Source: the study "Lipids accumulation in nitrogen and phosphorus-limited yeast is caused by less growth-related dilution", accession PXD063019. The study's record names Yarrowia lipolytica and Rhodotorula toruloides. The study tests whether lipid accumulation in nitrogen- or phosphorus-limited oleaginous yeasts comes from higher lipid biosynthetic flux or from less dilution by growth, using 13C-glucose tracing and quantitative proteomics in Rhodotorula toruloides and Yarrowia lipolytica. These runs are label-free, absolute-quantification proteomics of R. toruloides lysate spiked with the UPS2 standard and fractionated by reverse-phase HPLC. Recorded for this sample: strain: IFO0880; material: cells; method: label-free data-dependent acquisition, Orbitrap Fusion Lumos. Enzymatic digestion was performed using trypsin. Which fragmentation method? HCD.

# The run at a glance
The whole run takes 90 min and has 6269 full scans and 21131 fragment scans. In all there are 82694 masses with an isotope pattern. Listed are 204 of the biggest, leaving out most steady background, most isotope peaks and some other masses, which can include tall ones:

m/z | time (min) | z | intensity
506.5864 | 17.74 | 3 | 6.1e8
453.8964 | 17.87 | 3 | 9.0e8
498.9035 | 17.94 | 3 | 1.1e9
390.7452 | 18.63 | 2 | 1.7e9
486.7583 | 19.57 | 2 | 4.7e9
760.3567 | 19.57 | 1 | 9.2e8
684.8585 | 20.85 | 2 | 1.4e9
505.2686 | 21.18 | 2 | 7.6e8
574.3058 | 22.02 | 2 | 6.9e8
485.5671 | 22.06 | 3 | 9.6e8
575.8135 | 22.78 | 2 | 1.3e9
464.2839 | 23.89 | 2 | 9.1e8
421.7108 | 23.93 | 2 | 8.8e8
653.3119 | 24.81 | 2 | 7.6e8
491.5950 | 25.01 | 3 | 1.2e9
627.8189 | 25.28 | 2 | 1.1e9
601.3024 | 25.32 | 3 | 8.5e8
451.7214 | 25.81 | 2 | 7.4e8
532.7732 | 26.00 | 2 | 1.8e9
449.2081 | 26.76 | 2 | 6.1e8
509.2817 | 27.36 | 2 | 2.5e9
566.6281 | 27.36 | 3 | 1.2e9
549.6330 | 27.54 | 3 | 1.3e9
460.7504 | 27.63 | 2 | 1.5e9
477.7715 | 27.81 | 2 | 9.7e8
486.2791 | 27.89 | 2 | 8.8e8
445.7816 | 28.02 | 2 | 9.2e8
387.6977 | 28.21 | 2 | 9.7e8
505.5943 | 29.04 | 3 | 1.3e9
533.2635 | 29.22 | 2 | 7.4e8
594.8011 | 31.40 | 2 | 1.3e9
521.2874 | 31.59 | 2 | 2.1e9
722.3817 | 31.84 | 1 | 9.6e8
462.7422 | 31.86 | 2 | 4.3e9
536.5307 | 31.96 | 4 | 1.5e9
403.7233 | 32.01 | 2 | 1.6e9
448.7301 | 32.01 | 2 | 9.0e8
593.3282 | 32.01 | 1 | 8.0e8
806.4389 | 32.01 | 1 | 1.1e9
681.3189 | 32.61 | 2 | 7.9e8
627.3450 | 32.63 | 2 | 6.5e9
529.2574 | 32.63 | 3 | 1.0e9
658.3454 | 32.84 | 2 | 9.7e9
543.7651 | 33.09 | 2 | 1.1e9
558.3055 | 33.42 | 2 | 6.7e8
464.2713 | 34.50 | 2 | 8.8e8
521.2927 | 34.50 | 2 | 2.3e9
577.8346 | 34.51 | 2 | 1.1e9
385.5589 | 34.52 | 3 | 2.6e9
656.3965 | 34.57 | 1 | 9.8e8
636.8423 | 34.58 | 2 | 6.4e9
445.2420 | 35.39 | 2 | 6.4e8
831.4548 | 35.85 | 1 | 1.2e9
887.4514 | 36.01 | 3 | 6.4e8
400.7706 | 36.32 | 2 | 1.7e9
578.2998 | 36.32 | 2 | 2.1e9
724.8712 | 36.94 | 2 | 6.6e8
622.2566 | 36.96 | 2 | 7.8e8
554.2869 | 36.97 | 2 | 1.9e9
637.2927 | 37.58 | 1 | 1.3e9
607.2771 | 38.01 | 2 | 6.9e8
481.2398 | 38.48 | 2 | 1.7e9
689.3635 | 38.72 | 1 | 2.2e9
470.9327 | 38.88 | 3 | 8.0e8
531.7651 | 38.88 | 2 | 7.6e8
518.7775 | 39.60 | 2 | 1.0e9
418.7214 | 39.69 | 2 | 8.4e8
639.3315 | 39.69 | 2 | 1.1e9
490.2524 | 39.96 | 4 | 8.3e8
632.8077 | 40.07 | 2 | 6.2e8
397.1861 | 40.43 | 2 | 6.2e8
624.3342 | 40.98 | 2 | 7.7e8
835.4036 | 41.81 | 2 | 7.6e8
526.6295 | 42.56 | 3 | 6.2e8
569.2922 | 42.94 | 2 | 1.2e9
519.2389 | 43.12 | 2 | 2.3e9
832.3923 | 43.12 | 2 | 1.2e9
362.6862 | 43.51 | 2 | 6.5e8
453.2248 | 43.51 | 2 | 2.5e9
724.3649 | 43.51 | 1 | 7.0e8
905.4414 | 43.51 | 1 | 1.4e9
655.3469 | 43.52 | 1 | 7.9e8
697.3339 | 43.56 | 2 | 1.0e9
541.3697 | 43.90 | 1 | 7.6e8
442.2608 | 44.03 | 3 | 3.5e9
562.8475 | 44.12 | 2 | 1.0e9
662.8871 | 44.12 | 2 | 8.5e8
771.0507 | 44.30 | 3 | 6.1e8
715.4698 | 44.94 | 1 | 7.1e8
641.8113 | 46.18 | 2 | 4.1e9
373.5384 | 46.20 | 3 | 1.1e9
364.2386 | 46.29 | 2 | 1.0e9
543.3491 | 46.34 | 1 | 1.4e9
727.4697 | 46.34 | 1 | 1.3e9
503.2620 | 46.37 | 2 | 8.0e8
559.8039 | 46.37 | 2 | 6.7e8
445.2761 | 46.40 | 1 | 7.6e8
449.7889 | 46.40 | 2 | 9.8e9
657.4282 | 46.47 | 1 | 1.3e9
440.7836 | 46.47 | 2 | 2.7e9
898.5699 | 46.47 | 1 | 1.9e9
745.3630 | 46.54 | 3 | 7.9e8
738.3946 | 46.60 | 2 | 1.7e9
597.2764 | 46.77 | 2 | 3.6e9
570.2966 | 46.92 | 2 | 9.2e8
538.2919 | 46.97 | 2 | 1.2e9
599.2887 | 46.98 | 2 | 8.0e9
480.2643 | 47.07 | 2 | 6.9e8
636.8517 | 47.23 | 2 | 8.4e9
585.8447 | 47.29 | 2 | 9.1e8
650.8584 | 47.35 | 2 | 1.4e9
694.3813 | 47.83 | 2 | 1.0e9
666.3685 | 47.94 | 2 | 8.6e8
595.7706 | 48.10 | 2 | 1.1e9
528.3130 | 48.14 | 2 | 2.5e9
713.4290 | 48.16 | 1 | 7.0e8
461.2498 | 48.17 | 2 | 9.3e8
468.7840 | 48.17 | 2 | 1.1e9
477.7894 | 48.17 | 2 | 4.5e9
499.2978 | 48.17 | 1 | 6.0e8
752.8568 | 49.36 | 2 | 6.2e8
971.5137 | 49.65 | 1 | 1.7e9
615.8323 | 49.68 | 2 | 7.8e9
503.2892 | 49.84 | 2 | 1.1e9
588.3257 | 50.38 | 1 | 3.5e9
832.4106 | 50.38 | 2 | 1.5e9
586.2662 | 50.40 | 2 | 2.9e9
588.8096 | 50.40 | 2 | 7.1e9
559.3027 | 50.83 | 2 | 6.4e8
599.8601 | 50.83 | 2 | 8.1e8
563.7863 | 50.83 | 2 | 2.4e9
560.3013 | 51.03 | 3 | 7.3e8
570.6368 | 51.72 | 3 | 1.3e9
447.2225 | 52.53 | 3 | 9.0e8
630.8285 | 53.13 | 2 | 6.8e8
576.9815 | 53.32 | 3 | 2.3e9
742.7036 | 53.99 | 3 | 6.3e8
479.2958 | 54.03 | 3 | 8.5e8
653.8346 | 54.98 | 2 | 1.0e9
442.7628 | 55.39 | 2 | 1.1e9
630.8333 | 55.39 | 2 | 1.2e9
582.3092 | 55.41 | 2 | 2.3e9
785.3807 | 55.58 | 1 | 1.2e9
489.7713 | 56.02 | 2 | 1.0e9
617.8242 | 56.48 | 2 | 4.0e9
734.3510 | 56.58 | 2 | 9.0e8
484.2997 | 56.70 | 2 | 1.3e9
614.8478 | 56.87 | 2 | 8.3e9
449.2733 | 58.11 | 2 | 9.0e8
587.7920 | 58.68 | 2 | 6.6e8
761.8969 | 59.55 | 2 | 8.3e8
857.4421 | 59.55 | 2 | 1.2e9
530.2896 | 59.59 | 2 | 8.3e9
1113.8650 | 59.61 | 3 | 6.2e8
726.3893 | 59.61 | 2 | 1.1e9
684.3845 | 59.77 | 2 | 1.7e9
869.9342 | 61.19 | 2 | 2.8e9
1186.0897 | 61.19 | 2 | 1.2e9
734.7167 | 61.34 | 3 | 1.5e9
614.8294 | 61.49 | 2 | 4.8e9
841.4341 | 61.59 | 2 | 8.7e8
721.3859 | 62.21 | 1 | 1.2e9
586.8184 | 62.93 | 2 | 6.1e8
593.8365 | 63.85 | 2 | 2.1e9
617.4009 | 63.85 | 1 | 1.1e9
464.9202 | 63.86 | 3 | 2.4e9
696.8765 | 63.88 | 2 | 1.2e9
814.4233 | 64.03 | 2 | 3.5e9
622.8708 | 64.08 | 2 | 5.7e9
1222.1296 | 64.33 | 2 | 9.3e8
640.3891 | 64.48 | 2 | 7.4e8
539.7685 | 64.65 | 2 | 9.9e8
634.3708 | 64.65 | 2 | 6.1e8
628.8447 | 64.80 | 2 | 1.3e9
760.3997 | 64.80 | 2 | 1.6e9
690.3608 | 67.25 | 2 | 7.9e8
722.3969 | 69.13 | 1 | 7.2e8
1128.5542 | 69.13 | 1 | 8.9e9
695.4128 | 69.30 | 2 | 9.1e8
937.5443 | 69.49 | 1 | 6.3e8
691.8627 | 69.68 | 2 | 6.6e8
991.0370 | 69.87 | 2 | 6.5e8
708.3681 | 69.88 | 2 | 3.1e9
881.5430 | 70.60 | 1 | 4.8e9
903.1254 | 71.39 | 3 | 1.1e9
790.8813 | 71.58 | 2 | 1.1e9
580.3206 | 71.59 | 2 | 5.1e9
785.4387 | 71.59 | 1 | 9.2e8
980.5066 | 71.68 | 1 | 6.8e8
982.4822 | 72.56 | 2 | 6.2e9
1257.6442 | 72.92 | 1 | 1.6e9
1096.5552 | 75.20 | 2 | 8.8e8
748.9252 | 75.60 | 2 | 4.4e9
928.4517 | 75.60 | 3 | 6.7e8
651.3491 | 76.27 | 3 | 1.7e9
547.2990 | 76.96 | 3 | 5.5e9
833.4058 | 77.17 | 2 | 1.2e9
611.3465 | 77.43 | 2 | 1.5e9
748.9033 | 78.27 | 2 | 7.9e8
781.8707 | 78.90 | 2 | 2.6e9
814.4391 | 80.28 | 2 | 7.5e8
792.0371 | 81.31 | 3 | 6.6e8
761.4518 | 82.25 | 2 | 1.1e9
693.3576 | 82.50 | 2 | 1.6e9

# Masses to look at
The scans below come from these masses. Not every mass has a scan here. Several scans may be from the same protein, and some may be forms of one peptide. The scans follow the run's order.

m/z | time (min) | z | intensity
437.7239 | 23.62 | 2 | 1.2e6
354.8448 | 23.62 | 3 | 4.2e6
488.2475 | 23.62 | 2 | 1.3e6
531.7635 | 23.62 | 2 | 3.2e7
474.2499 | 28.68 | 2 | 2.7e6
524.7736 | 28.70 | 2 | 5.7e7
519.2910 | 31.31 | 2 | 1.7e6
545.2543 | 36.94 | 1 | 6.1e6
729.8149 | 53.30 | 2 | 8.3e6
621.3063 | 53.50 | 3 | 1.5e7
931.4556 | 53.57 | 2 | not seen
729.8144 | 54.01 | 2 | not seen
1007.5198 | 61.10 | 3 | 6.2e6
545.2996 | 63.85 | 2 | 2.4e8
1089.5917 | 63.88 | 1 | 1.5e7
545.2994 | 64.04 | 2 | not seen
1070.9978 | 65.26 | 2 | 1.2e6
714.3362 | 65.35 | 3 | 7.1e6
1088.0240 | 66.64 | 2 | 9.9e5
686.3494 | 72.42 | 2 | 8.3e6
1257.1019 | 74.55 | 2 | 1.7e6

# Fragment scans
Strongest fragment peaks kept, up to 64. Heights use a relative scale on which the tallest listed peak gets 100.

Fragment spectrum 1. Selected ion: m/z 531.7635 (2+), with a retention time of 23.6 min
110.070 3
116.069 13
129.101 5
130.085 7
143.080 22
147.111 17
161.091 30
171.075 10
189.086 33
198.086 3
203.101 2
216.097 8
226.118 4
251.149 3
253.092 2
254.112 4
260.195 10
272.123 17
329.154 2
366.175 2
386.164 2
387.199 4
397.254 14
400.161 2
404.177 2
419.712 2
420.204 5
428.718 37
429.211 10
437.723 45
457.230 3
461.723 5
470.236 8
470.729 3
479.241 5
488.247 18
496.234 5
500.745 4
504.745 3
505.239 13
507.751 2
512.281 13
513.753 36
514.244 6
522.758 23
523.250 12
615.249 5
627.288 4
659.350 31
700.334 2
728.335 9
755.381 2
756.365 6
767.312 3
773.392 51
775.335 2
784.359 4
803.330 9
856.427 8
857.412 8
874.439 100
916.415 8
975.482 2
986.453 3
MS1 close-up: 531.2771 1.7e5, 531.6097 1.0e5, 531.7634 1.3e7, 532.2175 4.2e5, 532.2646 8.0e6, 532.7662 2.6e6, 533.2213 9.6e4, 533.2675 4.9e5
Fragment assignments: 110.07 = immonium H, 129.10 = y1-H2O, 130.09 = y1-NH3, 147.11 = y1, 161.09 = a2, 171.08 = b2-H2O, 189.09 = b2, 198.09 = int(TN-H2O), 203.10 = int(TT), 216.10 = int(TN), 251.15 = int(HI), 253.09 = int(DH), 260.20 = y2, 272.12 = b3-H2O, 366.18 = int(DHI), 386.16 = b4-H2O, 387.20 = y6^2, 397.25 = y3, 400.16 = int(FDH), 404.18 = b4, 428.72 = y7-H2O^2, 429.21 = y7-NH3^2, 437.72 = y7^2, 479.24 = y8-H2O^2, 488.25 = y8^2, 512.28 = y4, 522.76 = precursor-H2O^2, 523.25 = precursor-NH3^2, 659.35 = y5, 755.38 = y6-H2O, 756.37 = y6-NH3, 773.39 = y6, 775.34 = a7, 803.33 = b7, 856.43 = y7-H2O, 857.41 = y7-NH3, 874.44 = y7, 916.42 = b8, 975.48 = y8
Sequence: STTNFDHIK (secure)
Source protein: Glutathione-S-transferase (FGENESH: predicted gene_18.41, A0A0K3CPH2)

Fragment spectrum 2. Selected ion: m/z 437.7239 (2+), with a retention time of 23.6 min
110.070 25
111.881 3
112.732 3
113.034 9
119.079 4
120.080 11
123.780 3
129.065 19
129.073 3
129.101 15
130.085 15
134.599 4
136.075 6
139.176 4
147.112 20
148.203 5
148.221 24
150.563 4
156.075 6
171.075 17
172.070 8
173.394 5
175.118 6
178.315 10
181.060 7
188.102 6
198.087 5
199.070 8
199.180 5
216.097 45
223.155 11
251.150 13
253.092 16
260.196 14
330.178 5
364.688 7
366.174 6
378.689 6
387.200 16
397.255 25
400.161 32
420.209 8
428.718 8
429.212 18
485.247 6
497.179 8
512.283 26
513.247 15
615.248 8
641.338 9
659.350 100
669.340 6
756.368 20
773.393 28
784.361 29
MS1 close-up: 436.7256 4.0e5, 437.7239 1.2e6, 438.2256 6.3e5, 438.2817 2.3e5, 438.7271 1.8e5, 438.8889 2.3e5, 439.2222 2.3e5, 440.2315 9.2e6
Compared with scan 1, the neutral mass is about 188.08 Da lighter. Shared peaks include scan 1's y1, y2, y3, y4, y5, y6 and y6^2. Moved by the same mass: scan 1's b4 to 216.10 (b2 here), b7 to 615.25 (b5 here).
Fragment assignments: 110.07 = immonium H, 120.08 = immonium F, 129.10 = y1-H2O, 130.09 = y1-NH3, 147.11 = y1, 188.10 = a2, 198.09 = b2-H2O, 199.07 = b2-NH3, 216.10 = b2, 223.16 = int(HI-CO), 251.15 = int(HI), 253.09 = int(DH), 260.20 = y2, 330.18 = y5^2, 366.17 = int(DHI), 378.69 = y6-NH3^2, 387.20 = y6^2, 397.26 = y3, 400.16 = int(FDH), 428.72 = precursor-H2O^2, 429.21 = precursor-NH3^2, 512.28 = y4, 513.25 = int(FDHI), 615.25 = b5, 641.34 = y5-H2O, 659.35 = y5, 756.37 = y6-NH3, 773.39 = y6
Sequence: TNFDHIK (secure)
Source protein: Glutathione-S-transferase (FGENESH: predicted gene_18.41, A0A0K3CPH2)

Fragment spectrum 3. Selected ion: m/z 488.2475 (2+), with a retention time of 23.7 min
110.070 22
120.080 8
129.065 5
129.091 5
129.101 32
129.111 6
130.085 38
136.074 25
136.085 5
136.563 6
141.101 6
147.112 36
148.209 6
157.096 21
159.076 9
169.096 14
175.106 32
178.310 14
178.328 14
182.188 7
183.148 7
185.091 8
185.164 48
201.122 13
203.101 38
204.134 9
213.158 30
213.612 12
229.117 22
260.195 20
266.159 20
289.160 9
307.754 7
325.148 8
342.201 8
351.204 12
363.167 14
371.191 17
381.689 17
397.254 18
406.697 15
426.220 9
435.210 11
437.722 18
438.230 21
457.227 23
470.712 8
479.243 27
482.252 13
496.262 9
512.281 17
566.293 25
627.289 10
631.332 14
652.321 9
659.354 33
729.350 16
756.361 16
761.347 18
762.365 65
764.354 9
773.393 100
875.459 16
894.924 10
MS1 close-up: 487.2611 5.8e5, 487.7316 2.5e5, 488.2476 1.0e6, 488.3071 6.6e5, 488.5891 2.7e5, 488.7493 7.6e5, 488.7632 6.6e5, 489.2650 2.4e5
Relative to scan 1, this peptide measures about 87.03 Da lighter. The two peak together, so the shorter may have broken off the longer in the ion source. Shared peaks include that scan's y1, y2, y3, y4, y5, y6 and y7^2.
Fragment assignments: 110.07 = immonium H, 120.08 = immonium F, 129.10 = y1-H2O, 130.09 = y1-NH3, 147.11 = y1, 175.11 = a2, 185.09 = b2-H2O, 203.10 = b2, 260.20 = y2, 363.17 = int(TNF), 397.25 = y3, 437.72 = y7^2, 479.24 = precursor-H2O^2, 512.28 = y4, 659.35 = y5, 756.36 = y6-NH3, 773.39 = y6
Sequence: TTNFDHIK (secure)
Source protein: Glutathione-S-transferase (FGENESH: predicted gene_18.41, A0A0K3CPH2)

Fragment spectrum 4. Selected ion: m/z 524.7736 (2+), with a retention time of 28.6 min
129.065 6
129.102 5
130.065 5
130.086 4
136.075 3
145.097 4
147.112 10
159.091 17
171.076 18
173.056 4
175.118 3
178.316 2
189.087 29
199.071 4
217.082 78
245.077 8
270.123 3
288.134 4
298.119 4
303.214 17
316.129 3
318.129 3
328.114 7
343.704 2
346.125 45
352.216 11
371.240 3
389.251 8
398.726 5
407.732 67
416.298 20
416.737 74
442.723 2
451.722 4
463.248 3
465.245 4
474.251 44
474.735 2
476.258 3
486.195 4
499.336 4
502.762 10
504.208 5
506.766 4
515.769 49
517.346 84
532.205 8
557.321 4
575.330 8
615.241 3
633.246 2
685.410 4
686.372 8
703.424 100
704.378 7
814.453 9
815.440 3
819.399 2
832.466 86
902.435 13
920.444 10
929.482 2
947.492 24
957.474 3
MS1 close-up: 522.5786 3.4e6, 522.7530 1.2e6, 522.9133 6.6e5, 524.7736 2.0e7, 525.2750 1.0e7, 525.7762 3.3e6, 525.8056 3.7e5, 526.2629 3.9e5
Fragment assignments: 129.10 = y1-H2O, 130.09 = y1-NH3, 147.11 = y1, 159.09 = immonium W, 189.09 = a2, 199.07 = b2-H2O, 217.08 = b2, 245.08 = int(DE), 270.12 = int(WT-H2O), 288.13 = int(WT), 298.12 = int(EW-H2O), 303.21 = y2, 316.13 = int(EW), 318.13 = a3, 328.11 = b3-H2O, 343.70 = y5-NH3^2, 346.13 = b3, 352.22 = y5^2, 371.24 = int(TIR), 407.73 = y6-H2O^2, 416.30 = y3, 416.74 = y6^2, 451.72 = b7^2, 465.25 = y7-H2O^2, 474.25 = y7^2, 499.34 = y4-H2O, 504.21 = a4, 515.77 = precursor-H2O^2, 517.35 = y4, 532.21 = b4, 557.32 = int(WTIR), 615.24 = b5-H2O, 633.25 = b5, 685.41 = y5-H2O, 703.42 = y5, 814.45 = y6-H2O, 815.44 = y6-NH3, 832.47 = y6, 902.44 = b7, 929.48 = y7-H2O, 947.49 = y7
Sequence: TDEWTIRK (secure)
Source protein: Pyridoxal phosphate-dependent transferase (FGENESH: predicted gene_8.130, A0A0K3CFD0)

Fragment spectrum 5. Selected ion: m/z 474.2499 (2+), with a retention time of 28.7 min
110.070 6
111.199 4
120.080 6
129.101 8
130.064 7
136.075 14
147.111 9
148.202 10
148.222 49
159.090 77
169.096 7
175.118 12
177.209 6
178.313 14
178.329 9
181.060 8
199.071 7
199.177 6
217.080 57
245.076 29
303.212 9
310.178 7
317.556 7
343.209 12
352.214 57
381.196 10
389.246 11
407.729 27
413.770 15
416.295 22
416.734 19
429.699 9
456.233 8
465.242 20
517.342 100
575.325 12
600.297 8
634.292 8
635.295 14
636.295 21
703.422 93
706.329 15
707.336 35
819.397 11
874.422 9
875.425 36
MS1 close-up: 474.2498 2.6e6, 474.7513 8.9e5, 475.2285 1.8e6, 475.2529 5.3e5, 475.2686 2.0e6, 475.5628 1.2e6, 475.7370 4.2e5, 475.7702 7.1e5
Against scan 4, this peptide measures about 101.05 Da lighter. The two peak together, so the shorter may have broken off the longer in the ion source. The peaks in common include that scan's y1, y2, y3, y4, y5, y5^2 and y6^2. Moved by the same mass: that scan's b3 to 245.08 (b2 here).
Fragment assignments: 129.10 = y1-H2O, 147.11 = y1, 159.09 = immonium W, 217.08 = a2, 245.08 = b2, 303.21 = y2, 343.21 = y5-H2O^2, 352.21 = y5^2, 407.73 = y6-H2O^2, 416.30 = y3, 416.73 = y6^2, 465.24 = precursor-H2O^2, 517.34 = y4, 703.42 = y5
Sequence: DEWTIRK (secure)
Source protein: Pyridoxal phosphate-dependent transferase (FGENESH: predicted gene_8.130, A0A0K3CFD0)

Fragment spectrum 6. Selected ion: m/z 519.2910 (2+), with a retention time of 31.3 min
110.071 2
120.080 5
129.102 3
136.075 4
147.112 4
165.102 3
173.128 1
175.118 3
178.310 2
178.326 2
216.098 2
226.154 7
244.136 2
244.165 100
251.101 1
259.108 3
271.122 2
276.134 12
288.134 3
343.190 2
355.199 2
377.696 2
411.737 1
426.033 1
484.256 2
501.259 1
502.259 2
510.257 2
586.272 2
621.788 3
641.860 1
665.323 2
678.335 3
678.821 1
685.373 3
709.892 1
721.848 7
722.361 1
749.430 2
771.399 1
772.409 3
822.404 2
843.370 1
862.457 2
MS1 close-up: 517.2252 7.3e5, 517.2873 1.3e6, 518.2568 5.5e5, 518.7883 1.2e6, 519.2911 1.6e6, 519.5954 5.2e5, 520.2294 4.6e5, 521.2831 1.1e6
Fragment assignments: nothing assigned
Sequence: unidentified

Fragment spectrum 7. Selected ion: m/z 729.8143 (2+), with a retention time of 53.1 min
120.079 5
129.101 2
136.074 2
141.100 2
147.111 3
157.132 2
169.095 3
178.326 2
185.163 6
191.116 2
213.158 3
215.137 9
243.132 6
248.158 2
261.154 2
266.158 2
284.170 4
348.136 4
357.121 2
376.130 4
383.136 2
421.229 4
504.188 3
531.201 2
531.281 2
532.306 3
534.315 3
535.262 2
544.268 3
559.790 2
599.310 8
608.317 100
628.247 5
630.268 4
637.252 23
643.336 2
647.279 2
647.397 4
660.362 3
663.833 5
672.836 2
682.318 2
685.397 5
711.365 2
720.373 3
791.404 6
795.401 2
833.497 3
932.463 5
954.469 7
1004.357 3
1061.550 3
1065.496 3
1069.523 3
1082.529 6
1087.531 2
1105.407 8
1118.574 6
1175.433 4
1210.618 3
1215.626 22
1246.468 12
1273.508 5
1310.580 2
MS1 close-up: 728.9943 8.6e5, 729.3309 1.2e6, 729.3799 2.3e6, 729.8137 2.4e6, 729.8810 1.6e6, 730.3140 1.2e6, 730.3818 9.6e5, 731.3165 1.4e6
Fragment assignments: 129.10 = y1-H2O, 147.11 = y1, 185.16 = a2, 213.16 = b2, 1175.43 = y9, 1246.47 = y10
Sequence: IVAGC(nem)C(nem)GVDEDK (probable)
Source protein: BY PROTMAP: gi|472580944|gb|EMS18705.1| transcription factor [Rhodosporidium toruloides NP11] gi|647402669|emb|CDR48882.1| RHTO0S21e00892g1_1 [Rhodosporidium toruloides] (FGENESH: predicted gene_9.83, A0A0K3CNX2)

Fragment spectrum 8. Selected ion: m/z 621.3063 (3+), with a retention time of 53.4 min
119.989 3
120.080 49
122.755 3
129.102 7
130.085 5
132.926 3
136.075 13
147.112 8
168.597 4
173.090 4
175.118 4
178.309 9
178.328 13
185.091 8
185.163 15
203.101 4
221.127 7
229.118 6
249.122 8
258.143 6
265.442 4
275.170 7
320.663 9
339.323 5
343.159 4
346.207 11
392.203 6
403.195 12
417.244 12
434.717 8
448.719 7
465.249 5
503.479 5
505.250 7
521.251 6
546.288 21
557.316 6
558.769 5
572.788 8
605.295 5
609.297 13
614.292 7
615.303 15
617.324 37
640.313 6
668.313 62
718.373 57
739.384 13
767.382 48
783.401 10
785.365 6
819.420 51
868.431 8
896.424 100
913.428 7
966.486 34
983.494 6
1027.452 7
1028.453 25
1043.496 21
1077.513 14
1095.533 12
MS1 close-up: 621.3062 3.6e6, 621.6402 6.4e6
Fragment assignments: 120.08 = immonium F, 129.10 = y1-H2O, 130.09 = y1-NH3, 136.08 = immonium Y, 147.11 = y1, 173.09 = int(TA), 185.09 = int(TT-H2O), 203.10 = int(TT), 221.13 = int(FT-CO), 229.12 = int(VE), 249.12 = int(FT), 258.14 = y2-NH3, 275.17 = y2, 343.16 = int(AEAA), 346.21 = y3, 417.24 = y4, 448.72 = b8^2, 505.25 = b5, 521.25 = y14^3, 546.29 = y5, 614.29 = b11-H2O^2, 615.30 = precursor-H2O^3, 617.32 = y6, 668.31 = b6, 718.37 = y7, 739.38 = a7, 767.38 = b7, 785.37 = b15-H2O^2, 819.42 = y8, 868.43 = a8, 896.42 = b8, 966.49 = y9, 1043.50 = b9, 1077.51 = y10-H2O, 1095.53 = y10
Sequence: SRGFGYVEFTTAEAAQK (secure)
Source protein: BY PROTMAP: gi|472580369|gb|EMS18176.1| single-stranded DNA binding protein [Rhodosporidium toruloides NP11] gi|647402897|emb|CDR49083.1| RHTO0S23e00276g1_1 [Rhodosporidium toruloides] (FGENESH: predicted gene_5.184, A0A0K3CD13)

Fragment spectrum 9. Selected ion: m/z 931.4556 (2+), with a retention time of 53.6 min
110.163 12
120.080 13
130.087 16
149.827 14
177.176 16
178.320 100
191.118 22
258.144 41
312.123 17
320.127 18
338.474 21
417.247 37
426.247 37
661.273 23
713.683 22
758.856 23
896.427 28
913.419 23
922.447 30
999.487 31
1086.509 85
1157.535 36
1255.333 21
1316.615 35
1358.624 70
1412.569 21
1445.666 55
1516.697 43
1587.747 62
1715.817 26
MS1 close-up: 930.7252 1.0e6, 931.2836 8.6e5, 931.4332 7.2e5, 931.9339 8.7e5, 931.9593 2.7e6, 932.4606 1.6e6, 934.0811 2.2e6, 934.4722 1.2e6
Fragment assignments: 120.08 = immonium F, 130.09 = y1-NH3, 258.14 = y2-NH3, 417.25 = y4, 758.86 = b14^2, 896.43 = b8, 922.45 = precursor-H2O^2, 1316.62 = b12, 1445.67 = b13, 1516.70 = b14, 1587.75 = b15, 1715.82 = b16
Sequence: SRGFGYVEFTTAEAAQK (probable)
Source protein: BY PROTMAP: gi|472580369|gb|EMS18176.1| single-stranded DNA binding protein [Rhodosporidium toruloides NP11] gi|647402897|emb|CDR49083.1| RHTO0S23e00276g1_1 [Rhodosporidium toruloides] (FGENESH: predicted gene_5.184, A0A0K3CD13)

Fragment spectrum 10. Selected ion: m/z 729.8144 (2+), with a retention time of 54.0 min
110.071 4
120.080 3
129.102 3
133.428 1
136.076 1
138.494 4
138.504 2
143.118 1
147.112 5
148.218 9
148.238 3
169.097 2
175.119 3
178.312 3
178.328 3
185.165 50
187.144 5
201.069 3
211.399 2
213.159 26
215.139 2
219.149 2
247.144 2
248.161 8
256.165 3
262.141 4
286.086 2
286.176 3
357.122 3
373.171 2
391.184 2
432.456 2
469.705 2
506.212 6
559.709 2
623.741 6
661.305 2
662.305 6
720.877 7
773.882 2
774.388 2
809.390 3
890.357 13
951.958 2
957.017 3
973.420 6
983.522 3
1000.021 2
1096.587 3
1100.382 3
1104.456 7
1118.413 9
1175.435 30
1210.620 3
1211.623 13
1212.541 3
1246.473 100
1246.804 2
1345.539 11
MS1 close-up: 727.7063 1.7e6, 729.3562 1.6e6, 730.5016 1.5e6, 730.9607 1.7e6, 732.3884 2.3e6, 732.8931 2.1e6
The same precursor as scan 7. Recurring here: that scan's b2, y1, y9 and y10.
Fragment assignments: 129.10 = y1-H2O, 147.11 = y1, 185.17 = a2, 213.16 = b2, 262.14 = y2, 286.09 = int(GC(nem)), 357.12 = int(AGC(nem)), 373.17 = y3-H2O, 391.18 = y3, 506.21 = y4, 559.71 = y8^2, 623.74 = y10^2, 662.31 = y6, 890.36 = y7, 1118.41 = y8, 1175.44 = y9, 1246.47 = y10, 1345.54 = y11
Sequence: IVAGC(nem)C(nem)GVDEDK (secure)
Source protein: BY PROTMAP: gi|472580944|gb|EMS18705.1| transcription factor [Rhodosporidium toruloides NP11] gi|647402669|emb|CDR48882.1| RHTO0S21e00892g1_1 [Rhodosporidium toruloides] (FGENESH: predicted gene_9.83, A0A0K3CNX2)

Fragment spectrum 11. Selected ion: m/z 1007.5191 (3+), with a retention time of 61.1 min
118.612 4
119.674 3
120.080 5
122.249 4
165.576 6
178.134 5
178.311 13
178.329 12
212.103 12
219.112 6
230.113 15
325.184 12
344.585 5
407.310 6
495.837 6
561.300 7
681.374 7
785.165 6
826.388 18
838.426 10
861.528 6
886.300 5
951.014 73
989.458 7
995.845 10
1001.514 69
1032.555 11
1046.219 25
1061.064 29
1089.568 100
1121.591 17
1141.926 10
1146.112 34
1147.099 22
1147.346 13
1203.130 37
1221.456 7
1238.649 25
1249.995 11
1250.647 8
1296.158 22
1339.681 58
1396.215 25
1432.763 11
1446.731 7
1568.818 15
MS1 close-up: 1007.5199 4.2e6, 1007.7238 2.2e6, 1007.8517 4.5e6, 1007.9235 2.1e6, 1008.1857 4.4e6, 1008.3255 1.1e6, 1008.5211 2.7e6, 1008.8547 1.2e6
Fragment assignments: 212.10 = b2-H2O, 230.11 = b2, 325.18 = b3-H2O, 561.30 = y10^2, 681.37 = y6, 826.39 = b8-NH3, 951.01 = y17^2, 1001.51 = precursor-H2O^3, 1032.56 = y18^2, 1061.06 = y19^2, 1089.57 = y20^2, 1121.59 = y10, 1146.11 = y21^2, 1203.13 = y22^2, 1238.65 = y23^2, 1296.16 = y24^2, 1339.68 = y25^2, 1396.22 = y26^2, 1432.76 = y13, 1446.73 = y27^2
Sequence: QTISDANLGGYPSQRPLTPETLPQPPSR (secure)
Source protein: DUF7082 domain-containing protein (AAT19DRAFT_11401, A0A2S9ZWN6)

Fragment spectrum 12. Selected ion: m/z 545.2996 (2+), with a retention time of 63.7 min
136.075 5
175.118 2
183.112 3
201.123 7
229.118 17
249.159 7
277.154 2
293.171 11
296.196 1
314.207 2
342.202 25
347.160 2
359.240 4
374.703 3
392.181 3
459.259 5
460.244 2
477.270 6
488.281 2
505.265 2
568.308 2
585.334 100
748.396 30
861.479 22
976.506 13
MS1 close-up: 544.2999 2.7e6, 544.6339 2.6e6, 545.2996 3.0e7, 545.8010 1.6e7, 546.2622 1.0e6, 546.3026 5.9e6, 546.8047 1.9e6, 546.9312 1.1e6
Fragment assignments: 136.08 = immonium Y, 175.12 = y1, 201.12 = a2, 229.12 = b2, 249.16 = int(LY-CO), 277.15 = int(LY), 293.17 = y5^2, 314.21 = a3, 342.20 = b3, 359.24 = y3, 374.70 = y6^2, 392.18 = int(DLY), 477.27 = a4, 488.28 = y4, 505.27 = b4, 568.31 = y5-NH3, 585.33 = y5, 748.40 = y6, 861.48 = y7, 976.51 = y8
Sequence: LDLYPEALR (secure)
Source protein: Glutathione-S-transferase (FGENESH: predicted gene_18.41, A0A0K3CPH2)

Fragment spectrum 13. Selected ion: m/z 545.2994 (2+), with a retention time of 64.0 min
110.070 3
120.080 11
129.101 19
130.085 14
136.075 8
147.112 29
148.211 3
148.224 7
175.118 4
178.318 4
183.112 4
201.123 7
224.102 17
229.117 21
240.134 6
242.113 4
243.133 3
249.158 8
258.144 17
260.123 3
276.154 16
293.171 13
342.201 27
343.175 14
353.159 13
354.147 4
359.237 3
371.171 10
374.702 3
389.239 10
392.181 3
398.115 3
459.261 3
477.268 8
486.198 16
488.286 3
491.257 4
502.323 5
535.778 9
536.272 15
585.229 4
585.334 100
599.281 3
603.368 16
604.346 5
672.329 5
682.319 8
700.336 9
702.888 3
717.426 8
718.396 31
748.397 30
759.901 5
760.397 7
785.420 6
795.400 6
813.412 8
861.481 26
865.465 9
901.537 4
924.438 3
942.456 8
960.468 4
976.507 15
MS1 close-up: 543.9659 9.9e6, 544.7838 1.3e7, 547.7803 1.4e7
Same precursor as scan 12 and at about the same time. Shared peaks include that scan's y3, y4, y5, y5^2, y6, y6^2, y7 and y8.
Fragment assignments: 136.08 = immonium Y, 175.12 = y1, 201.12 = a2, 229.12 = b2, 293.17 = y5^2, 342.20 = b3, 359.24 = y3, 374.70 = y6^2, 392.18 = int(DLY), 488.29 = y4, 585.33 = y5, 748.40 = y6, 861.48 = y7, 976.51 = y8
Sequence: LDLYPEALR (secure)
Source protein: Glutathione-S-transferase (FGENESH: predicted gene_18.41, A0A0K3CPH2)

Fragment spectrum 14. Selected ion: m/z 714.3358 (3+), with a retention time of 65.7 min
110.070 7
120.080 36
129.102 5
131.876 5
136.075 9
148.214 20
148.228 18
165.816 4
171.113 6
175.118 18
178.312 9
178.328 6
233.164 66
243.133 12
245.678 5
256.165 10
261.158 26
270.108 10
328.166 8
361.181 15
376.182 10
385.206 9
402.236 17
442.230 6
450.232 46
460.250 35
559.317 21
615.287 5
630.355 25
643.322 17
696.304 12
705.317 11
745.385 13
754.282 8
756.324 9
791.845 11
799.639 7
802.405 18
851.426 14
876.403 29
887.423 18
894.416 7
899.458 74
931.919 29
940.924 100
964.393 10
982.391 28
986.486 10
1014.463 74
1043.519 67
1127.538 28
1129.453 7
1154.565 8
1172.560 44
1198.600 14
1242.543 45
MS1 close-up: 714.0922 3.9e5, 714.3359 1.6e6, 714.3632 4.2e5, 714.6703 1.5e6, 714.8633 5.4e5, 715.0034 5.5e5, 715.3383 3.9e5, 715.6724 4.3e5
Fragment assignments: 110.07 = immonium H, 120.08 = immonium F, 171.11 = int(AV), 175.12 = y1, 233.16 = a2, 261.16 = b2, 270.11 = int(DPG), 361.18 = y3, 385.21 = int(DAVV), 450.23 = y9^2, 460.25 = y4, 559.32 = y5, 630.36 = y6, 745.39 = y7, 756.32 = b13^2, 791.85 = b14^2, 802.41 = y8, 876.40 = y16^2, 899.46 = y9, 931.92 = y17-H2O^2, 940.92 = y17^2, 1014.46 = y18^2, 1198.60 = y12, 1242.54 = b10
Sequence: LFESTC(nem)HAIDPGDAVVADR (secure)
Source protein: RHTO0S02e12970g1_1 (RHTO0S_02e12970g, A0A061ARD9)

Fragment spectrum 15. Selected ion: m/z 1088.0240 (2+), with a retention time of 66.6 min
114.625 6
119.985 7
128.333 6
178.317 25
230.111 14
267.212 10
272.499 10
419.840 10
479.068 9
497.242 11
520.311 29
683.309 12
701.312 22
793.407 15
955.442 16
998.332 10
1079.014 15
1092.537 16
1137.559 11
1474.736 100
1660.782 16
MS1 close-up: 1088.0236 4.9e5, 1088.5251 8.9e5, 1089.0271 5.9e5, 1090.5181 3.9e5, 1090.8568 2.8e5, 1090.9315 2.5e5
Fragment assignments: 230.11 = b2, 497.24 = b5-H2O, 520.31 = y4, 683.31 = b7-H2O, 701.31 = b7, 793.41 = y7, 1079.01 = precursor-H2O^2, 1092.54 = y10, 1474.74 = y14, 1660.78 = y16
Sequence: TQGEVGEPDGLAEVTGDPLYK (probable)
Source protein: Glutathione-S-transferase (FGENESH: predicted gene_18.41, A0A0K3CPH2)

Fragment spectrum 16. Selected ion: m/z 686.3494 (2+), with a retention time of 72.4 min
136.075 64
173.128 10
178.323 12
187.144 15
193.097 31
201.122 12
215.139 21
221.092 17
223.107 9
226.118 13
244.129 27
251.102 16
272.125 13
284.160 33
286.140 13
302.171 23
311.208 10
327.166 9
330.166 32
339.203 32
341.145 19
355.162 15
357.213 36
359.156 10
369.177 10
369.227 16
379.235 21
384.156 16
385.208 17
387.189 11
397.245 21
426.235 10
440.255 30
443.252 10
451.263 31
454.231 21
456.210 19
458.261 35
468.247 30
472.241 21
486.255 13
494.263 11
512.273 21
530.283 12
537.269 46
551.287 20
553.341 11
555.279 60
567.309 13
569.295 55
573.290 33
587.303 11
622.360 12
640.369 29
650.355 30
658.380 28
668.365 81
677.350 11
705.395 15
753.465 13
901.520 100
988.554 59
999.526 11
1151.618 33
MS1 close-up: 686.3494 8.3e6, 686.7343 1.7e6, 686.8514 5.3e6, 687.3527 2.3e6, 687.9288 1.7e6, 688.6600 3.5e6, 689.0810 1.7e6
Fragment assignments: 136.08 = immonium Y, 193.10 = a2, 221.09 = b2, 284.16 = int(SPV), 384.16 = b3, 385.21 = int(SPVT), 451.26 = y8^2, 567.31 = y10-H2O^2, 677.35 = precursor-H2O^2, 705.40 = y6, 901.52 = y8, 988.55 = y9, 1151.62 = y10
Sequence: GYYSPVTWLASK (probable)
Source protein: ABC transporter (FGENESH: predicted gene_10.311, A0A0K3CKX5)

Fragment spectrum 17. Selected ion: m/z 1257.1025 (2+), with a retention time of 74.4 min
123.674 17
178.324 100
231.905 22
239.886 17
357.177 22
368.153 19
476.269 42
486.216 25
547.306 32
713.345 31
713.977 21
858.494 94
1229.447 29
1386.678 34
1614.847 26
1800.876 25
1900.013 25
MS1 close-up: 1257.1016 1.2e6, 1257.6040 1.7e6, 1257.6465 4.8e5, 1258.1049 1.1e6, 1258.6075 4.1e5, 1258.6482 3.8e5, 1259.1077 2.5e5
Fragment assignments: 357.18 = b3, 476.27 = y4, 486.22 = b4, 547.31 = y5, 713.35 = b6, 858.49 = y8, 1386.68 = y13, 1800.88 = y17
Sequence: DLQEQVDADLNENGNPTLASLEK (probable)
Source protein: Proteophosphoglycan ppg4 (FGENESH: predicted gene_12.309, A0A0K3CMU7)

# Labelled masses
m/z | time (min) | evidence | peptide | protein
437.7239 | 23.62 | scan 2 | TNFDHIK | Glutathione-S-transferase (A0A0K3CPH2)
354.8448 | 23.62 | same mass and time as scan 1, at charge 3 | STTNFDHIK | Glutathione-S-transferase (A0A0K3CPH2)
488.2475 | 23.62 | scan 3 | TTNFDHIK | Glutathione-S-transferase (A0A0K3CPH2)
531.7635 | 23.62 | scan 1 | STTNFDHIK | Glutathione-S-transferase (A0A0K3CPH2)
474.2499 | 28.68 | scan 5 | DEWTIRK | Pyridoxal phosphate-dependent transferase (A0A0K3CFD0)
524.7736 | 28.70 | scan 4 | TDEWTIRK | Pyridoxal phosphate-dependent transferase (A0A0K3CFD0)
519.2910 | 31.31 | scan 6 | unknown | -
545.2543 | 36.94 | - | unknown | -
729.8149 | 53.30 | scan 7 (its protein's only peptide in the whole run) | IVAGC(nem)C(nem)GVDEDK | BY PROTMAP: gi|472580944|gb|EMS18705.1| transcription factor [Rhodosporidium toruloides NP11] gi|647402669|emb|CDR48882.1| RHTO0S21e00892g1_1 [Rhodosporidium toruloides] (A0A0K3CNX2) (rests on one peptide)
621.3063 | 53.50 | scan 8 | SRGFGYVEFTTAEAAQK | BY PROTMAP: gi|472580369|gb|EMS18176.1| single-stranded DNA binding protein [Rhodosporidium toruloides NP11] gi|647402897|emb|CDR49083.1| RHTO0S23e00276g1_1 [Rhodosporidium toruloides] (A0A0K3CD13)
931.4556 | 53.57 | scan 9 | SRGFGYVEFTTAEAAQK | BY PROTMAP: gi|472580369|gb|EMS18176.1| single-stranded DNA binding protein [Rhodosporidium toruloides NP11] gi|647402897|emb|CDR49083.1| RHTO0S23e00276g1_1 [Rhodosporidium toruloides] (A0A0K3CD13)
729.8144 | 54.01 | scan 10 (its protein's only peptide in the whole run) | IVAGC(nem)C(nem)GVDEDK | BY PROTMAP: gi|472580944|gb|EMS18705.1| transcription factor [Rhodosporidium toruloides NP11] gi|647402669|emb|CDR48882.1| RHTO0S21e00892g1_1 [Rhodosporidium toruloides] (A0A0K3CNX2) (rests on one peptide)
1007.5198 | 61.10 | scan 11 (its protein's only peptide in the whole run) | QTISDANLGGYPSQRPLTPETLPQPPSR | DUF7082 domain-containing protein (A0A2S9ZWN6) (rests on one peptide)
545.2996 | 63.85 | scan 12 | LDLYPEALR | Glutathione-S-transferase (A0A0K3CPH2)
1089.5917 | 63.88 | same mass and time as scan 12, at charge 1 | LDLYPEALR | Glutathione-S-transferase (A0A0K3CPH2)
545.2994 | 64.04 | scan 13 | LDLYPEALR | Glutathione-S-transferase (A0A0K3CPH2)
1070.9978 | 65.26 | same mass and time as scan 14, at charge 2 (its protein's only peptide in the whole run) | LFESTC(nem)HAIDPGDAVVADR | RHTO0S02e12970g1_1 (A0A061ARD9) (rests on one peptide)
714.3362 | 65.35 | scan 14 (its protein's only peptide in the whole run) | LFESTC(nem)HAIDPGDAVVADR | RHTO0S02e12970g1_1 (A0A061ARD9) (rests on one peptide)
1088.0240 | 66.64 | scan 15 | TQGEVGEPDGLAEVTGDPLYK | Glutathione-S-transferase (A0A0K3CPH2)
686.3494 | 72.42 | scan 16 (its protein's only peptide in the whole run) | GYYSPVTWLASK | ABC transporter (A0A0K3CKX5) (rests on one peptide)
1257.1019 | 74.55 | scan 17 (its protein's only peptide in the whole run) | DLQEQVDADLNENGNPTLASLEK | Proteophosphoglycan ppg4 (A0A0K3CMU7) (rests on one peptide)

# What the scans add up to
- Scans 1, 2, 3, 12, 13 and 15: 5 peptides of Glutathione-S-transferase (FGENESH: predicted gene_18.41, A0A0K3CPH2). These scans cover residues 113-133, 192-200 and 311-319 of its 346 residues.
- Scans 4 and 5: 2 peptides of Pyridoxal phosphate-dependent transferase (FGENESH: predicted gene_8.130, A0A0K3CFD0). These scans cover residues 101-108 of its 602 residues.